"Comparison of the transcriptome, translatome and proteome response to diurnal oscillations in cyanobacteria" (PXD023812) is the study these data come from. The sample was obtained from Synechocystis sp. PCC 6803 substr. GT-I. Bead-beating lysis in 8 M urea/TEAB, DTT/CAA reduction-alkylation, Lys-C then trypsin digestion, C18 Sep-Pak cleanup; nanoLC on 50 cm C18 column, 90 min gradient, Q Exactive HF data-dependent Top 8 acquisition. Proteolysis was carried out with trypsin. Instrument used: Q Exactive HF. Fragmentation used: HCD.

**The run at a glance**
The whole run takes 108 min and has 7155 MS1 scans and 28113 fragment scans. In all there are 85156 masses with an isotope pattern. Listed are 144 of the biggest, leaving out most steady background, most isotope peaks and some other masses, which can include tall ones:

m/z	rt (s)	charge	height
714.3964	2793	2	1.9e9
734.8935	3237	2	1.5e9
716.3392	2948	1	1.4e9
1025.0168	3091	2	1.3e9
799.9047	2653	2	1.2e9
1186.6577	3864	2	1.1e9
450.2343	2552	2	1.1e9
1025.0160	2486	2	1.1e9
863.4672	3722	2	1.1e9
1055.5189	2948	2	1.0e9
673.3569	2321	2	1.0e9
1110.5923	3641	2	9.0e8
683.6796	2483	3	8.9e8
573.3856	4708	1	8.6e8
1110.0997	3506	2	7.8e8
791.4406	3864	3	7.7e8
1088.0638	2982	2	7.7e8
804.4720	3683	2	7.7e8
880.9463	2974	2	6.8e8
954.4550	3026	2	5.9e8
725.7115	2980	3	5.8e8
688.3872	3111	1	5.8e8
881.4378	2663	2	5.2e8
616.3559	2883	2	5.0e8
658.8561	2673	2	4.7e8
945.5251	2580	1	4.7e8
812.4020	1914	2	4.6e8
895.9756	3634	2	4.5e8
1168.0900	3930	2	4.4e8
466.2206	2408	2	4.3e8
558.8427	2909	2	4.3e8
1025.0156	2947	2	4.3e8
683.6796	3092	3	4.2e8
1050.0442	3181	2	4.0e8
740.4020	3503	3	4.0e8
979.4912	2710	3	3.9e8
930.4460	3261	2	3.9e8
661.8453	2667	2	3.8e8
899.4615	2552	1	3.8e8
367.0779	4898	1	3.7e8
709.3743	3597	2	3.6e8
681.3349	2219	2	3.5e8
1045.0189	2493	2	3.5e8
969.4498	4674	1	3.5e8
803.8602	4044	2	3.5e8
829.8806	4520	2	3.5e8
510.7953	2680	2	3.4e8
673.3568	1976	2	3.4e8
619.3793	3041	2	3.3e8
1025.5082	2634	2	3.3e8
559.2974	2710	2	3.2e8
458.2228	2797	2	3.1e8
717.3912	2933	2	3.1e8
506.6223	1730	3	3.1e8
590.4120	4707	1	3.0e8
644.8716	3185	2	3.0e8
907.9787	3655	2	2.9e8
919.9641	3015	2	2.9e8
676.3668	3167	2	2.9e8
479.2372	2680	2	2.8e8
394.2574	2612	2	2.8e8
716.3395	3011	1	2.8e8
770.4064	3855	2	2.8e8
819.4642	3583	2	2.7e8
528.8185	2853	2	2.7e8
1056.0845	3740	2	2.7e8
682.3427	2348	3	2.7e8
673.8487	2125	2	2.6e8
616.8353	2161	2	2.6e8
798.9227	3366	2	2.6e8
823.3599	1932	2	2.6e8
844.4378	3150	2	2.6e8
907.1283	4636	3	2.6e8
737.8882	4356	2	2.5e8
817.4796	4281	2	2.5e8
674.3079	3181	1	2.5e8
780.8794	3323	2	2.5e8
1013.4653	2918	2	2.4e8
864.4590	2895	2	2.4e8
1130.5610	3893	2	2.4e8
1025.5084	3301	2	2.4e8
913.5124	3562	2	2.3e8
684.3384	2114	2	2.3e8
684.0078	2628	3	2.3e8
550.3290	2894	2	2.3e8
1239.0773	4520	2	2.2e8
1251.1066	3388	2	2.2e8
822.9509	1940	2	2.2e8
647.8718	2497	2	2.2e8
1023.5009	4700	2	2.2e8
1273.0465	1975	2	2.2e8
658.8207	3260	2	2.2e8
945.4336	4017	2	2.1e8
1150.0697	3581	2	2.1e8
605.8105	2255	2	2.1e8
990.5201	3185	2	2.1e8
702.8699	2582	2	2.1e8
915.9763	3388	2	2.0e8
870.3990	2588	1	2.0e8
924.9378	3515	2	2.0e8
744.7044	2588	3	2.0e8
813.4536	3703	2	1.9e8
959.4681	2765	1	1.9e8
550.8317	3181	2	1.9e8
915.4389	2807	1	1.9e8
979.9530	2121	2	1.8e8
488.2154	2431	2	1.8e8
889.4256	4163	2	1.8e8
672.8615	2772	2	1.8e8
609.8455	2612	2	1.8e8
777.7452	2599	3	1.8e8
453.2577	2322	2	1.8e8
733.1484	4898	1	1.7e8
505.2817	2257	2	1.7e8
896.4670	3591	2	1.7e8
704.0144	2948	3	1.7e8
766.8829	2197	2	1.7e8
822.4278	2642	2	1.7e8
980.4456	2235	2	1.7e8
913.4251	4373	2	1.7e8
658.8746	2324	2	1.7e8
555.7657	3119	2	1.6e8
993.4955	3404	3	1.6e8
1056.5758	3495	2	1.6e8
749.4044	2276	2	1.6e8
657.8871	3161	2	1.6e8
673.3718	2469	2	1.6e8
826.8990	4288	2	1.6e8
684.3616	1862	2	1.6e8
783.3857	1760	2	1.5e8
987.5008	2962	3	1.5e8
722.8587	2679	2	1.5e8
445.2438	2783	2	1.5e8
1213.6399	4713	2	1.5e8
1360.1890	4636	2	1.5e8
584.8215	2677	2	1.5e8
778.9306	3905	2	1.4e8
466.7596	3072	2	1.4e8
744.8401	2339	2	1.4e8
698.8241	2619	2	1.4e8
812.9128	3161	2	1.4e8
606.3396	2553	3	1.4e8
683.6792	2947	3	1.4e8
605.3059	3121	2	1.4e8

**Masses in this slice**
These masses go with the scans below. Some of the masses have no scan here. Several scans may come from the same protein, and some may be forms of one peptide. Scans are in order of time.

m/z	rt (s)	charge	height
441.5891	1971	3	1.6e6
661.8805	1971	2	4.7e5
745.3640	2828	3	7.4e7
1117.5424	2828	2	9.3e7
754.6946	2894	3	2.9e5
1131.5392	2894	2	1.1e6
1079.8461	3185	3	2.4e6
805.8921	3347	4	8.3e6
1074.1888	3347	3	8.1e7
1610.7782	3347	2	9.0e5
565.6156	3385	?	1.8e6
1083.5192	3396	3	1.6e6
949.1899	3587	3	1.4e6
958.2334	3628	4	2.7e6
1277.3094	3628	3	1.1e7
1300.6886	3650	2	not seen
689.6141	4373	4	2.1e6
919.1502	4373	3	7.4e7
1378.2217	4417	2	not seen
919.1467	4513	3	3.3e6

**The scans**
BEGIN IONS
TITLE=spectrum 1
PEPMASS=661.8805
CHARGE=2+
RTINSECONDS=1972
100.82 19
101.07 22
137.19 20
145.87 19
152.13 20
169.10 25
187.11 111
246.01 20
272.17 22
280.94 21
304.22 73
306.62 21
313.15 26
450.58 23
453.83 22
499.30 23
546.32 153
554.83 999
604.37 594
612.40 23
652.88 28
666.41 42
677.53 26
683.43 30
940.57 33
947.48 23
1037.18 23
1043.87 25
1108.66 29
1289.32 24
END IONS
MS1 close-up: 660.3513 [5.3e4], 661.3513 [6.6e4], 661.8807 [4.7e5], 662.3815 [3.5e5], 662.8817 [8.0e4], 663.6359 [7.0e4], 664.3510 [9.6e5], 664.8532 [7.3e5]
Peak annotations: 272.17 = y2; 499.30 = y4; 612.40 = y5; 683.43 = y6; 940.57 = y9; 1108.66 = y11; 554.83 = y11++; 604.37 = y12++; 666.41 = y6-NH3; 546.32 = y11-NH3++; 187.11 = a2; 652.88 = p-H2O++; 169.10 = PA internal; 313.15 = PAGS internal
Suggested sequence: DVPAGSLAIARPR
Chance of being right: 0.99

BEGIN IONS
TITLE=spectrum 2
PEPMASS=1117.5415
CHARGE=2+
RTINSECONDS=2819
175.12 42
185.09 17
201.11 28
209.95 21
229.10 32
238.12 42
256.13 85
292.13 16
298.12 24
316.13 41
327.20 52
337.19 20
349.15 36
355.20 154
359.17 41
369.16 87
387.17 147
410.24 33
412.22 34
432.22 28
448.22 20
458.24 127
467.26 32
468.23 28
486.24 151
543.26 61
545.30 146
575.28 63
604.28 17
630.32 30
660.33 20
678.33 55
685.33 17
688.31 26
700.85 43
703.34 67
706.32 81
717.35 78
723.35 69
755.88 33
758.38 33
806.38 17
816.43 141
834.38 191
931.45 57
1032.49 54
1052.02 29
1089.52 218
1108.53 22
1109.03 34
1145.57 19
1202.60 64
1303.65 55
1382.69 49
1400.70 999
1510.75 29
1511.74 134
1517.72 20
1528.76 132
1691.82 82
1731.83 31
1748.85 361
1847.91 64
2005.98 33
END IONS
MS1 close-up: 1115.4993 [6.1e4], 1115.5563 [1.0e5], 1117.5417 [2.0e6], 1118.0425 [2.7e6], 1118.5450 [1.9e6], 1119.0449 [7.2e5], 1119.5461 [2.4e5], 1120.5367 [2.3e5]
Peak annotations: 175.12 = y1; 432.22 = y3; 545.30 = y4; 660.33 = y5; 717.35 = y6; 816.43 = y7; 1089.52 = y10; 1400.70 = y13; 700.85 = y13++; 1528.76 = y14; 1691.82 = y15; 1748.85 = y16; 1847.91 = y17; 2005.98 = y19; 1052.02 = y20++; 229.10 = b2; 316.13 = b3; 387.17 = b4; 486.24 = b5; 543.26 = b6; 706.32 = b7; 834.38 = b8; 1145.57 = b11; 1303.65 = b13; 1517.72 = b15; 1382.69 = y13-H2O; 1510.75 = y14-H2O; 1511.74 = y14-NH3; 755.88 = y14-H2O++; 1731.83 = y16-NH3; 298.12 = b3-H2O; 369.16 = b4-H2O; 468.23 = b5-H2O; 688.31 = b7-H2O; 201.11 = a2; 359.17 = a4; 458.24 = a5; 678.33 = a7; 806.38 = a8; 1108.53 = p-H2O++; 1109.03 = p-NH3++; 185.09 = PS internal; 238.12 = PSA-H2O internal; 256.13 = PSA internal; 292.13 = YQ internal; 349.15 = GYQ internal; 355.20 = PSAV internal; 412.22 = PSAVG internal; 448.22 = VGYQ internal; 575.28 = PSAVGY internal
Suggested sequence: MPSAVGYQPTLGTDVGDLQER
Chance of being right: 0.99

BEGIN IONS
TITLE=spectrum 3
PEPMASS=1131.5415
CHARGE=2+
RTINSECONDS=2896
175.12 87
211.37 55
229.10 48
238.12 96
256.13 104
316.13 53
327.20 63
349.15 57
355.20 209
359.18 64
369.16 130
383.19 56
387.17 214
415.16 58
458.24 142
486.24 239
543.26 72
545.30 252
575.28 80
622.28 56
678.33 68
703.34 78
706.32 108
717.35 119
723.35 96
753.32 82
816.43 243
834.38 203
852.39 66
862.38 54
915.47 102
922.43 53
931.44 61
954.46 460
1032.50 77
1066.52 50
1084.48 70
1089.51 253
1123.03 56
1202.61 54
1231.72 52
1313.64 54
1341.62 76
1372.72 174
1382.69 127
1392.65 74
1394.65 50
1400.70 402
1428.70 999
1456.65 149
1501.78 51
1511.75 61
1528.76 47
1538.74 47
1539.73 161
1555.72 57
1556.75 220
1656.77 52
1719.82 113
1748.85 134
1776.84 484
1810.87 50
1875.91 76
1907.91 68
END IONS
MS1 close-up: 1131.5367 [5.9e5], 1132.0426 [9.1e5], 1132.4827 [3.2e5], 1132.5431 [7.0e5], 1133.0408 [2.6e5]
Compared with scan 2, this peptide measures about 28.00 Da heavier. The peaks in common include scan 2's b6, b7, b8, y1, y4, y6, y7 and y10. Moved by the same mass: scan 2's y13 to 1428.70, y14 to 1556.75, y15 to 1719.82, y16 to 1776.84, y17 to 1875.91.
Peak annotations: 175.12 = y1; 545.30 = y4; 717.35 = y6; 816.43 = y7; 1032.50 = y9; 1089.51 = y10; 1202.61 = y11; 1428.70 = y13; 1556.75 = y14; 1719.82 = y15; 1776.84 = y16; 1875.91 = y17; 229.10 = b2; 316.13 = b3; 387.17 = b4; 486.24 = b5; 543.26 = b6; 706.32 = b7; 834.38 = b8; 1538.74 = y14-H2O; 1539.73 = y14-NH3; 369.16 = b4-H2O; 359.18 = a4; 458.24 = a5; 678.33 = a7; 1123.03 = p-NH3++; 238.12 = PSA-H2O internal; 256.13 = PSA internal; 349.15 = GYQ internal; 355.20 = PSAV internal; 575.28 = PSAVGY internal
Suggested sequence: MPSAVGYQPT[Formyl]LGTDVGDLQER
Chance of being right: 0.85
Lower-ranked matches: none of these (prob. 0.15)

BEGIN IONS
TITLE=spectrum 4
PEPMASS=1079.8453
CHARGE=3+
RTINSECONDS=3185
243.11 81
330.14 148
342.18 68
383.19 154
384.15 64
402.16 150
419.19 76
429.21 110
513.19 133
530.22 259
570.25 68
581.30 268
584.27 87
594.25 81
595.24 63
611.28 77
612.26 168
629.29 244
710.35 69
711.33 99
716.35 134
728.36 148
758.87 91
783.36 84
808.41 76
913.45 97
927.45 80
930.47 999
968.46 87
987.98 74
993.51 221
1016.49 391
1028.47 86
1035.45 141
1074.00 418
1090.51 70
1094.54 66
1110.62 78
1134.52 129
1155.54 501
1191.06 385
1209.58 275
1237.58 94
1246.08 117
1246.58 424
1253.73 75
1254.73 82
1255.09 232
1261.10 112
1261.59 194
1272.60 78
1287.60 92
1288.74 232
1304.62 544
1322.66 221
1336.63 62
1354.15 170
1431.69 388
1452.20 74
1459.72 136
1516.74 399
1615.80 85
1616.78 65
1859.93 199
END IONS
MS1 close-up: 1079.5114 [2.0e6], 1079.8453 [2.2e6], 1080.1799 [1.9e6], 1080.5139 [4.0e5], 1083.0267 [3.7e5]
Peak annotations: 1035.45 = y9; 1134.52 = y10; 1431.69 = y13; 1261.59 = y23++
Suggested sequence: GIYPAVDPLDSTSTM[Oxidation]LQ[Deamidated]PSIVGSEHYDTAR
Chance of being right: 0.35
Lower-ranked matches: GIYPAVDPLDSTSTM[Oxidation]LQPSIVGSEHYDTAR isolated at M+1 (prob. 0.05); none of these (prob. 0.60)
A deamidated peptide is hard to tell from a heavier isotope of the unmodified one.

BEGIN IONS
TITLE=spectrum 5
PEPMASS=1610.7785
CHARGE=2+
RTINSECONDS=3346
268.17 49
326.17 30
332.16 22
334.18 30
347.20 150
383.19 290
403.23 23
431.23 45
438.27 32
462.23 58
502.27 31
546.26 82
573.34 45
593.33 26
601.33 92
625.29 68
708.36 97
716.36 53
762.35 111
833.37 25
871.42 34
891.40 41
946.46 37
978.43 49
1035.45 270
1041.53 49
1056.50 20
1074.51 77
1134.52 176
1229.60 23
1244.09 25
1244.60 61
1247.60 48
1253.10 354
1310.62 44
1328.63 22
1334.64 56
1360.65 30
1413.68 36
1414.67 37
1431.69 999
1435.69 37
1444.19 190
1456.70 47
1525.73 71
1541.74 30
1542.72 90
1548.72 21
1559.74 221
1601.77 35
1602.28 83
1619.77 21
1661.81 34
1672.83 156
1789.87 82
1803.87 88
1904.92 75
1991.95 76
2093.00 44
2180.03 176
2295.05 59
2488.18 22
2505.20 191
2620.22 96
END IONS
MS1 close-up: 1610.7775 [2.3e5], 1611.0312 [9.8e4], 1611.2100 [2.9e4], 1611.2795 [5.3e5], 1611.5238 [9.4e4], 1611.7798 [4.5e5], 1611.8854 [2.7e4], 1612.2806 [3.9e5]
Peak annotations: 347.20 = y3; 462.23 = y4; 625.29 = y5; 762.35 = y6; 891.40 = y7; 978.43 = y8; 1035.45 = y9; 1134.52 = y10; 1247.60 = y11; 1334.64 = y12; 1431.69 = y13; 1559.74 = y14; 1672.83 = y15; 1803.87 = y16; 1904.92 = y17; 1991.95 = y18; 2093.00 = y19; 2180.03 = y20; 2295.05 = y21; 2505.20 = y23; 1253.10 = y23++; 2620.22 = y24; 1310.62 = y24++; 1444.19 = y27++; 1525.73 = y28++; 334.18 = b3; 431.23 = b4; 502.27 = b5; 601.33 = b6; 716.36 = b7; 1041.53 = b10; 1229.60 = b12; 1548.72 = b15; 1661.81 = b16; 1789.87 = b17; 1413.68 = y13-H2O; 1414.67 = y13-NH3; 1541.74 = y14-H2O; 1542.72 = y14-NH3; 2488.18 = y23-NH3; 1244.09 = y23-H2O++; 1244.60 = y23-NH3++; 1435.69 = y27-NH3++; 403.23 = a4; 573.34 = a6; 1601.77 = p-H2O++; 1602.28 = p-NH3++; 268.17 = PAV internal; 326.17 = DPL internal; 332.16 = YPA internal; 383.19 = PAVD internal; 593.33 = PAVDPL internal
Suggested sequence: GIYPAVDPLDSTSTMLQPSIVGSEHYDTAR
Chance of being right: 0.99

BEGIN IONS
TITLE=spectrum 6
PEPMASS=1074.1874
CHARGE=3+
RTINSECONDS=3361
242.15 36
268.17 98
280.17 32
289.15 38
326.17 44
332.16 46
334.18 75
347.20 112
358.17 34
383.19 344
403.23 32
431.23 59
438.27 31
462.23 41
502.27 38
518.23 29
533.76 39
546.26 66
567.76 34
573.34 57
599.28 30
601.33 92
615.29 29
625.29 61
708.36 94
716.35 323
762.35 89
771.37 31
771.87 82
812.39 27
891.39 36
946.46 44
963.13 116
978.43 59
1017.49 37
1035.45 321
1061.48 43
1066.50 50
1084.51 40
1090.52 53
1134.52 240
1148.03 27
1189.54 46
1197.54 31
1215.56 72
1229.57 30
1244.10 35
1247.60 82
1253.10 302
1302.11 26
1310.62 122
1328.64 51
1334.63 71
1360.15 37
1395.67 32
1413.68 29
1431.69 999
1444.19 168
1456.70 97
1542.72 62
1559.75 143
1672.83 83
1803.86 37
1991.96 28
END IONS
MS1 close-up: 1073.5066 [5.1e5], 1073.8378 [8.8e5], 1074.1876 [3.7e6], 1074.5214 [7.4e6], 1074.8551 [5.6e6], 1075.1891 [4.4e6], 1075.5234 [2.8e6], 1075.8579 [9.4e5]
Same neutral mass as scan 5, at another charge and at about the same time. Shared peaks include that scan's y13, y14, y15, y16, y18, y23++, y24++ and y27++.
Peak annotations: 347.20 = y3; 462.23 = y4; 625.29 = y5; 762.35 = y6; 891.39 = y7; 978.43 = y8; 1035.45 = y9; 518.23 = y9++; 1134.52 = y10; 567.76 = y10++; 1247.60 = y11; 1334.63 = y12; 1431.69 = y13; 1559.75 = y14; 1672.83 = y15; 1803.86 = y16; 1991.96 = y18; 1090.52 = y20++; 1148.03 = y21++; 1253.10 = y23++; 1310.62 = y24++; 1360.15 = y25++; 1395.67 = y26++; 1444.19 = y27++; 963.13 = y27+++; 1017.49 = y28+++; 334.18 = b3; 431.23 = b4; 502.27 = b5; 601.33 = b6; 1413.68 = y13-H2O; 1542.72 = y14-NH3; 771.37 = y14-H2O++; 771.87 = y14-NH3++; 1244.10 = y23-H2O++; 1302.11 = y24-NH3++; 403.23 = a4; 573.34 = a6; 242.15 = LQ internal; 268.17 = PAV internal; 326.17 = DPL internal; 332.16 = YPA internal; 383.19 = PAVD internal
Suggested sequence: GIYPAVDPLDSTSTMLQPSIVGSEHYDTAR
Chance of being right: 0.99

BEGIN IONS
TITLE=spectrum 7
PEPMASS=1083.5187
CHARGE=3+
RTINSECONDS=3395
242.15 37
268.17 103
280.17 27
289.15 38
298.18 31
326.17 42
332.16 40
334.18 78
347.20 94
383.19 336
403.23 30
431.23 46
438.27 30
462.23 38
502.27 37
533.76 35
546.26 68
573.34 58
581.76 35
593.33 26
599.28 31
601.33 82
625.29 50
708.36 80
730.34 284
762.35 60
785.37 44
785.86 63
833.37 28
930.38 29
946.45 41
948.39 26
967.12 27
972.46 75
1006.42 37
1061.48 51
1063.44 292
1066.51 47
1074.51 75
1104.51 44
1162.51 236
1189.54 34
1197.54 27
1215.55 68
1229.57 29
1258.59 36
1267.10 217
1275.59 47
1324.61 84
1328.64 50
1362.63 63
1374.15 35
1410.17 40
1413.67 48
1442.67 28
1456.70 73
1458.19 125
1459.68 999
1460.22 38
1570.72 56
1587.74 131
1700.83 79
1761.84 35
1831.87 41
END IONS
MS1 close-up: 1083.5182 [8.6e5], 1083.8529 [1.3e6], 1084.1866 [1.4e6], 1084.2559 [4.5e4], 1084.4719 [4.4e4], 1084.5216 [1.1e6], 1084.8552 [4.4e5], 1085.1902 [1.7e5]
Against scan 5, the neutral mass is about 27.99 Da heavier. The peaks in common include scan 5's b3, b4, b5, b6, y3, y4, y5 and y6. Moved by the same mass: scan 5's y8 to 1006.42, y9 to 1063.44, y10 to 1162.51, y11 to 1275.59, y12 to 1362.63.
Peak annotations: 347.20 = y3; 462.23 = y4; 625.29 = y5; 762.35 = y6; 1006.42 = y8; 1063.44 = y9; 1162.51 = y10; 581.76 = y10++; 1275.59 = y11; 1362.63 = y12; 1459.68 = y13; 730.34 = y13++; 1587.74 = y14; 1700.83 = y15; 1831.87 = y16; 1104.51 = y20++; 1267.10 = y23++; 1324.61 = y24++; 1374.15 = y25++; 1458.19 = y27++; 972.46 = y27+++; 334.18 = b3; 431.23 = b4; 502.27 = b5; 601.33 = b6; 1442.67 = y13-NH3; 1570.72 = y14-NH3; 785.37 = y14-H2O++; 785.86 = y14-NH3++; 403.23 = a4; 573.34 = a6; 242.15 = LQ internal; 268.17 = PAV internal; 280.17 = PSI-H2O internal; 298.18 = PSI internal; 326.17 = DPL internal; 332.16 = YPA internal; 383.19 = PAVD internal; 593.33 = PAVDPL internal
Suggested sequence: GIYPAVDPLDSTSTMLQPSIVGS[Formyl]EHYDTAR
Chance of being right: 0.85
Lower-ranked matches: none of these (prob. 0.15)

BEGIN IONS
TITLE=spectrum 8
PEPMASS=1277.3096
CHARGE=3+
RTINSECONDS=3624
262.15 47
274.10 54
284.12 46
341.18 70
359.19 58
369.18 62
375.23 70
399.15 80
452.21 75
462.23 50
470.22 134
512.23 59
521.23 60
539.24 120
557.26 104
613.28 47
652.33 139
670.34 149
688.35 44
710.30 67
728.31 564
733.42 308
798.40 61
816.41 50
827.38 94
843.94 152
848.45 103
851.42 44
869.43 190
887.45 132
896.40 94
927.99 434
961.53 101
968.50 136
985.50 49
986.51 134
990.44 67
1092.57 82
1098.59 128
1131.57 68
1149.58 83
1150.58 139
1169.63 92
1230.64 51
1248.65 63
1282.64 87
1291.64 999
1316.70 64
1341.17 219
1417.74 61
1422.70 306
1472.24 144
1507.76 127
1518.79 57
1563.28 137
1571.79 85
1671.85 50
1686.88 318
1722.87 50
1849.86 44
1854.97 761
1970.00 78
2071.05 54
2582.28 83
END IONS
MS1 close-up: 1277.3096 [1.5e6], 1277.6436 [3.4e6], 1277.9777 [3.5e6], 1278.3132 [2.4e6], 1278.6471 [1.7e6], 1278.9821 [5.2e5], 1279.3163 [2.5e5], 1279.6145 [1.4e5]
Peak annotations: 262.15 = y2; 375.23 = y3; 733.42 = y7; 848.45 = y8; 961.53 = y9; 1098.59 = y10; 1169.63 = y11; 1316.70 = y12; 1417.74 = y13; 1518.79 = y14; 1686.88 = y16; 843.94 = y16++; 1854.97 = y18; 927.99 = y18++; 1970.00 = y19; 985.50 = y19++; 2071.05 = y20; 1092.57 = y21++; 2582.28 = y25; 1291.64 = y25++; 1341.17 = y26++; 1422.70 = y27++; 1472.24 = y28++; 1507.76 = y29++; 1571.79 = y30++; 1671.85 = y32++; 274.10 = b3; 688.35 = b7; 816.41 = b8; 887.45 = b9; 986.51 = b10; 1149.58 = b11; 1248.65 = b12; 1282.64 = y25-H2O++; 1563.28 = y30-NH3++; 369.18 = b4-H2O; 470.22 = b5-H2O; 557.26 = b6-H2O; 670.34 = b7-H2O; 798.40 = b8-H2O; 869.43 = b9-H2O; 968.50 = b10-H2O; 1131.57 = b11-H2O; 1230.64 = b12-H2O; 284.12 = PAD internal; 341.18 = APAT internal; 359.19 = GSIT internal; 399.15 = PADD internal; 462.23 = QAVY internal; 512.23 = PADDL internal; 613.28 = PADDLT internal
Suggested sequence: EGSITSIQAVYVPADDLTDPAPATTFAHLDGTTVLSR
Chance of being right: 0.99

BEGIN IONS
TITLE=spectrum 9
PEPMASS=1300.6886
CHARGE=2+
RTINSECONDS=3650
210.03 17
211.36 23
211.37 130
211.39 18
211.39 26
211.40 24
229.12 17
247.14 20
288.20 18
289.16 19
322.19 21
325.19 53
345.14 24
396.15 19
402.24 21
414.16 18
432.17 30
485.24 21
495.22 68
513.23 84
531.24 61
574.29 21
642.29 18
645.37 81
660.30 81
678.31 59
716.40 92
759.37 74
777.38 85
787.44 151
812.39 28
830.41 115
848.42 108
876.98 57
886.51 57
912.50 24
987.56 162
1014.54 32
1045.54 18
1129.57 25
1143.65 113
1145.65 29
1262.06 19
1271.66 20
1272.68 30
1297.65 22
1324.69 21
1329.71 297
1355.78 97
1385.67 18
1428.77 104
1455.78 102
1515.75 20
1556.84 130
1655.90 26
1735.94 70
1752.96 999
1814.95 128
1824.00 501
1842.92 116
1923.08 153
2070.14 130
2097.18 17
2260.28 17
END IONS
Peak annotations: 289.16 = y2; 402.24 = y3; 645.37 = y6; 716.40 = y7; 787.44 = y8; 886.51 = y9; 987.56 = y10; 1143.65 = y12; 1272.68 = y13; 1329.71 = y14; 1428.77 = y15; 1556.84 = y16; 1655.90 = y17; 1752.96 = y18; 876.98 = y18++; 1824.00 = y19; 912.50 = y19++; 1923.08 = y20; 2070.14 = y21; 345.14 = b4; 432.17 = b5; 531.24 = b6; 678.31 = b7; 777.38 = b8; 848.42 = b9; 1271.66 = b13; 1735.94 = y18-NH3; 414.16 = b5-H2O; 513.23 = b6-H2O; 660.30 = b7-H2O; 759.37 = b8-H2O; 830.41 = b9-H2O; 247.14 = VF internal; 325.19 = PVQ internal
Suggested sequence: TGAN[Deamidated]SVFVAPVQVGEGVTVAAGSVINR
Chance of being right: 0.95

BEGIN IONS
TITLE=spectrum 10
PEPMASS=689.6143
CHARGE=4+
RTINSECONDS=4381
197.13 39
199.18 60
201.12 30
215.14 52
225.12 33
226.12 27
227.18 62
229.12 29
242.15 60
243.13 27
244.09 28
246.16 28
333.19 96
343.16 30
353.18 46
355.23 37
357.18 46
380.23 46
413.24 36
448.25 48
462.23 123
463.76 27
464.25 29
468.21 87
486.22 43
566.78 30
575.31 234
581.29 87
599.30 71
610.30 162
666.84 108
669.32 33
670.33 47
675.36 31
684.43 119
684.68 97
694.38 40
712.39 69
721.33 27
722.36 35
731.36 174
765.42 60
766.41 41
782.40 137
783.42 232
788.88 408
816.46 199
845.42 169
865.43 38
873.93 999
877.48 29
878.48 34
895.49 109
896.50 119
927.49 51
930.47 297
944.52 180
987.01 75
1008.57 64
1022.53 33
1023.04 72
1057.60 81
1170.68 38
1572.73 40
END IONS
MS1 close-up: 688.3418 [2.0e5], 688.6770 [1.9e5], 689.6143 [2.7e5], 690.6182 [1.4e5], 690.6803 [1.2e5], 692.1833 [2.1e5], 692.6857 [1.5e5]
Peak annotations: 380.23 = y6++; 566.78 = y9++; 610.30 = y10++; 666.84 = y11++; 731.36 = y12++; 788.88 = y13++; 845.42 = y14++; 873.93 = y15++; 930.47 = y16++; 987.01 = y17++; 1022.53 = y18++; 243.13 = b2; 486.22 = b4; 599.30 = b5; 712.39 = b6; 783.42 = b7; 722.36 = y12-H2O++; 225.12 = b2-H2O; 353.18 = b3-H2O; 468.21 = b4-H2O; 581.29 = b5-H2O; 694.38 = b6-H2O; 765.42 = b7-H2O; 215.14 = a2; 199.18 = II-CO internal; 201.12 = LS internal; 227.18 = II internal; 229.12 = DI internal; 242.15 = LQ internal; 244.09 = QD internal; 355.23 = AILG internal; 357.18 = LQD internal; 413.24 = DIIA internal; 1023.04 = y18++ M+1
Suggested sequence: ELQDIIAILGLDELSEEDRLTVDR
Chance of being right: 0.99

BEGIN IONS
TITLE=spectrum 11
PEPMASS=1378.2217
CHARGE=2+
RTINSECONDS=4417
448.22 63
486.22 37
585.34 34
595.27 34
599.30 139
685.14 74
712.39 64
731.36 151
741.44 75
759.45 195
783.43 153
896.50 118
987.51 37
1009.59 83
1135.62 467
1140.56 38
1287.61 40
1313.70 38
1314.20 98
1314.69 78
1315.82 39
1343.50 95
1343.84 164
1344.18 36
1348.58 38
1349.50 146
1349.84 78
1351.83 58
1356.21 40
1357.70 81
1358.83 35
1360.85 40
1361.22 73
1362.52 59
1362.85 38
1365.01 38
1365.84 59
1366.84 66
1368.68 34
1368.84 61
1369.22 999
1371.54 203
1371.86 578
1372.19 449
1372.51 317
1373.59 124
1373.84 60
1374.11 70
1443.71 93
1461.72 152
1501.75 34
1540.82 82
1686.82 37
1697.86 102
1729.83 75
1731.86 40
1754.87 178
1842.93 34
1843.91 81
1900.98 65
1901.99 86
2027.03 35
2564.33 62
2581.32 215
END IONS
The same neutral mass as scan 10, at another charge. Shared peaks include that scan's b4, b5, b6, b7 and y12++.
Peak annotations: 759.45 = y6; 1461.72 = y12; 731.36 = y12++; 1135.62 = y20++; 1313.70 = y23++; 486.22 = b4; 599.30 = b5; 712.39 = b6; 783.43 = b7; 896.50 = b8; 1009.59 = b9; 2581.32 = b23; 585.34 = y5-H2O; 741.44 = y6-H2O; 1443.71 = y12-H2O; 1729.83 = y15-NH3; 2027.03 = y18-NH3; 1369.22 = p-H2O++; 1314.20 = y23++ M+1
Suggested sequence: ELQDIIAILGLDELSEEDRLTVDR
Chance of being right: 0.90

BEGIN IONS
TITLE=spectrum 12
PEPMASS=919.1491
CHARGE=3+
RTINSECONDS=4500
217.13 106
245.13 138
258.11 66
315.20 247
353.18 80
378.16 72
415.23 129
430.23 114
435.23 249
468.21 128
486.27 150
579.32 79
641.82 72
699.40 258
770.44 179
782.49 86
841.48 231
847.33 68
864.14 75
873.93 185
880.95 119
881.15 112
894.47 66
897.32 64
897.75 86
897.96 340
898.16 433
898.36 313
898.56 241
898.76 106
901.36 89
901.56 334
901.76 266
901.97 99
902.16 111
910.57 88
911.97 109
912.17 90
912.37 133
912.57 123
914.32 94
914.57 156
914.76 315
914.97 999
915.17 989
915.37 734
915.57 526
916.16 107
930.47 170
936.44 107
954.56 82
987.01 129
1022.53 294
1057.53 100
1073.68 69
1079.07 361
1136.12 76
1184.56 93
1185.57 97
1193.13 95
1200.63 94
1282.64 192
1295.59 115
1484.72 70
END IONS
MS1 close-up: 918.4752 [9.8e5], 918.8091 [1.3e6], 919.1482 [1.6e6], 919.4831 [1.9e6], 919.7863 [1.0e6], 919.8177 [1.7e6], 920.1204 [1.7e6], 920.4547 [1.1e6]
The same neutral mass as scan 10, at another charge, but 2 min later. Shared peaks include that scan's y15++, y16++, y17++ and y18++.
Peak annotations: 873.93 = y15++; 930.47 = y16++; 987.01 = y17++; 1022.53 = y18++; 1079.07 = y19++; 1193.13 = y21++; 353.18 = b3-H2O; 468.21 = b4-H2O; 1282.64 = b23-NH3++
Suggested sequence: ELQDIIAILGLDELSEEDRLTVDR
Chance of being right: 0.90
Further peaks fit a co-eluting peptide: EFNVGYNAASLEYVDMLAAGIVDPAK (3+, m/z 919.79): 315.20 = y3; 430.23 = y4; 699.40 = y7; 770.44 = y8; 841.48 = y9; 954.56 = y10; 1200.63 = y12; 1295.59 = b12

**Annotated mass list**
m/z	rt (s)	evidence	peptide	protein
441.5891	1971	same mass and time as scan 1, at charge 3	DVPAGSLAIARPR	glmU
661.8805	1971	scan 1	DVPAGSLAIARPR	glmU
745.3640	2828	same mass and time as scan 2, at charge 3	MPSAVGYQPTLGTDVGDLQER	atpD
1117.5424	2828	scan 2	MPSAVGYQPTLGTDVGDLQER	atpD
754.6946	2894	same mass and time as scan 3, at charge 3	MPSAVGYQPT[Formyl]LGTDVGDLQER	atpD
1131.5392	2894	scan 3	MPSAVGYQPT[Formyl]LGTDVGDLQER	atpD
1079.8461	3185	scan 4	GIYPAVDPLDSTSTM[Oxidation]LQ[Deamidated]PSIVGSEHYDTAR (only a guess)	atpD, if the peptide is right
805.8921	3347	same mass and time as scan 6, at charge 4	GIYPAVDPLDSTSTMLQPSIVGSEHYDTAR	atpD
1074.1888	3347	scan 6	GIYPAVDPLDSTSTMLQPSIVGSEHYDTAR	atpD
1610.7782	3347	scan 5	GIYPAVDPLDSTSTMLQPSIVGSEHYDTAR	atpD
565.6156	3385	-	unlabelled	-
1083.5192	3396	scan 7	GIYPAVDPLDSTSTMLQPSIVGS[Formyl]EHYDTAR	atpD
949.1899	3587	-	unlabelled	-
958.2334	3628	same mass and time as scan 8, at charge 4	EGSITSIQAVYVPADDLTDPAPATTFAHLDGTTVLSR	atpD
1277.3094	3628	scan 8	EGSITSIQAVYVPADDLTDPAPATTFAHLDGTTVLSR	atpD
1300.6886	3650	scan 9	TGAN[Deamidated]SVFVAPVQVGEGVTVAAGSVINR	glmU
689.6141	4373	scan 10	ELQDIIAILGLDELSEEDRLTVDR	atpD
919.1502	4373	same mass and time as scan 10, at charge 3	ELQDIIAILGLDELSEEDRLTVDR	atpD
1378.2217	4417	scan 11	ELQDIIAILGLDELSEEDRLTVDR	atpD
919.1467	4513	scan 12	ELQDIIAILGLDELSEEDRLTVDR	atpD

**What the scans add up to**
- Scans 1 and 9: 2 peptides of Bifunctional protein GlmU (glmU, Q55504). These scans cover residues 399-438 of its 456 residues.
- Scans 2, 3, 5, 6, 7, 8, 10, 11 and 12: 4 peptides of ATP synthase subunit beta (atpD, P26527). These scans cover residues 282-302, 308-344, 350-379 and 390-413 of its 483 residues. Scan 4 may belong here too.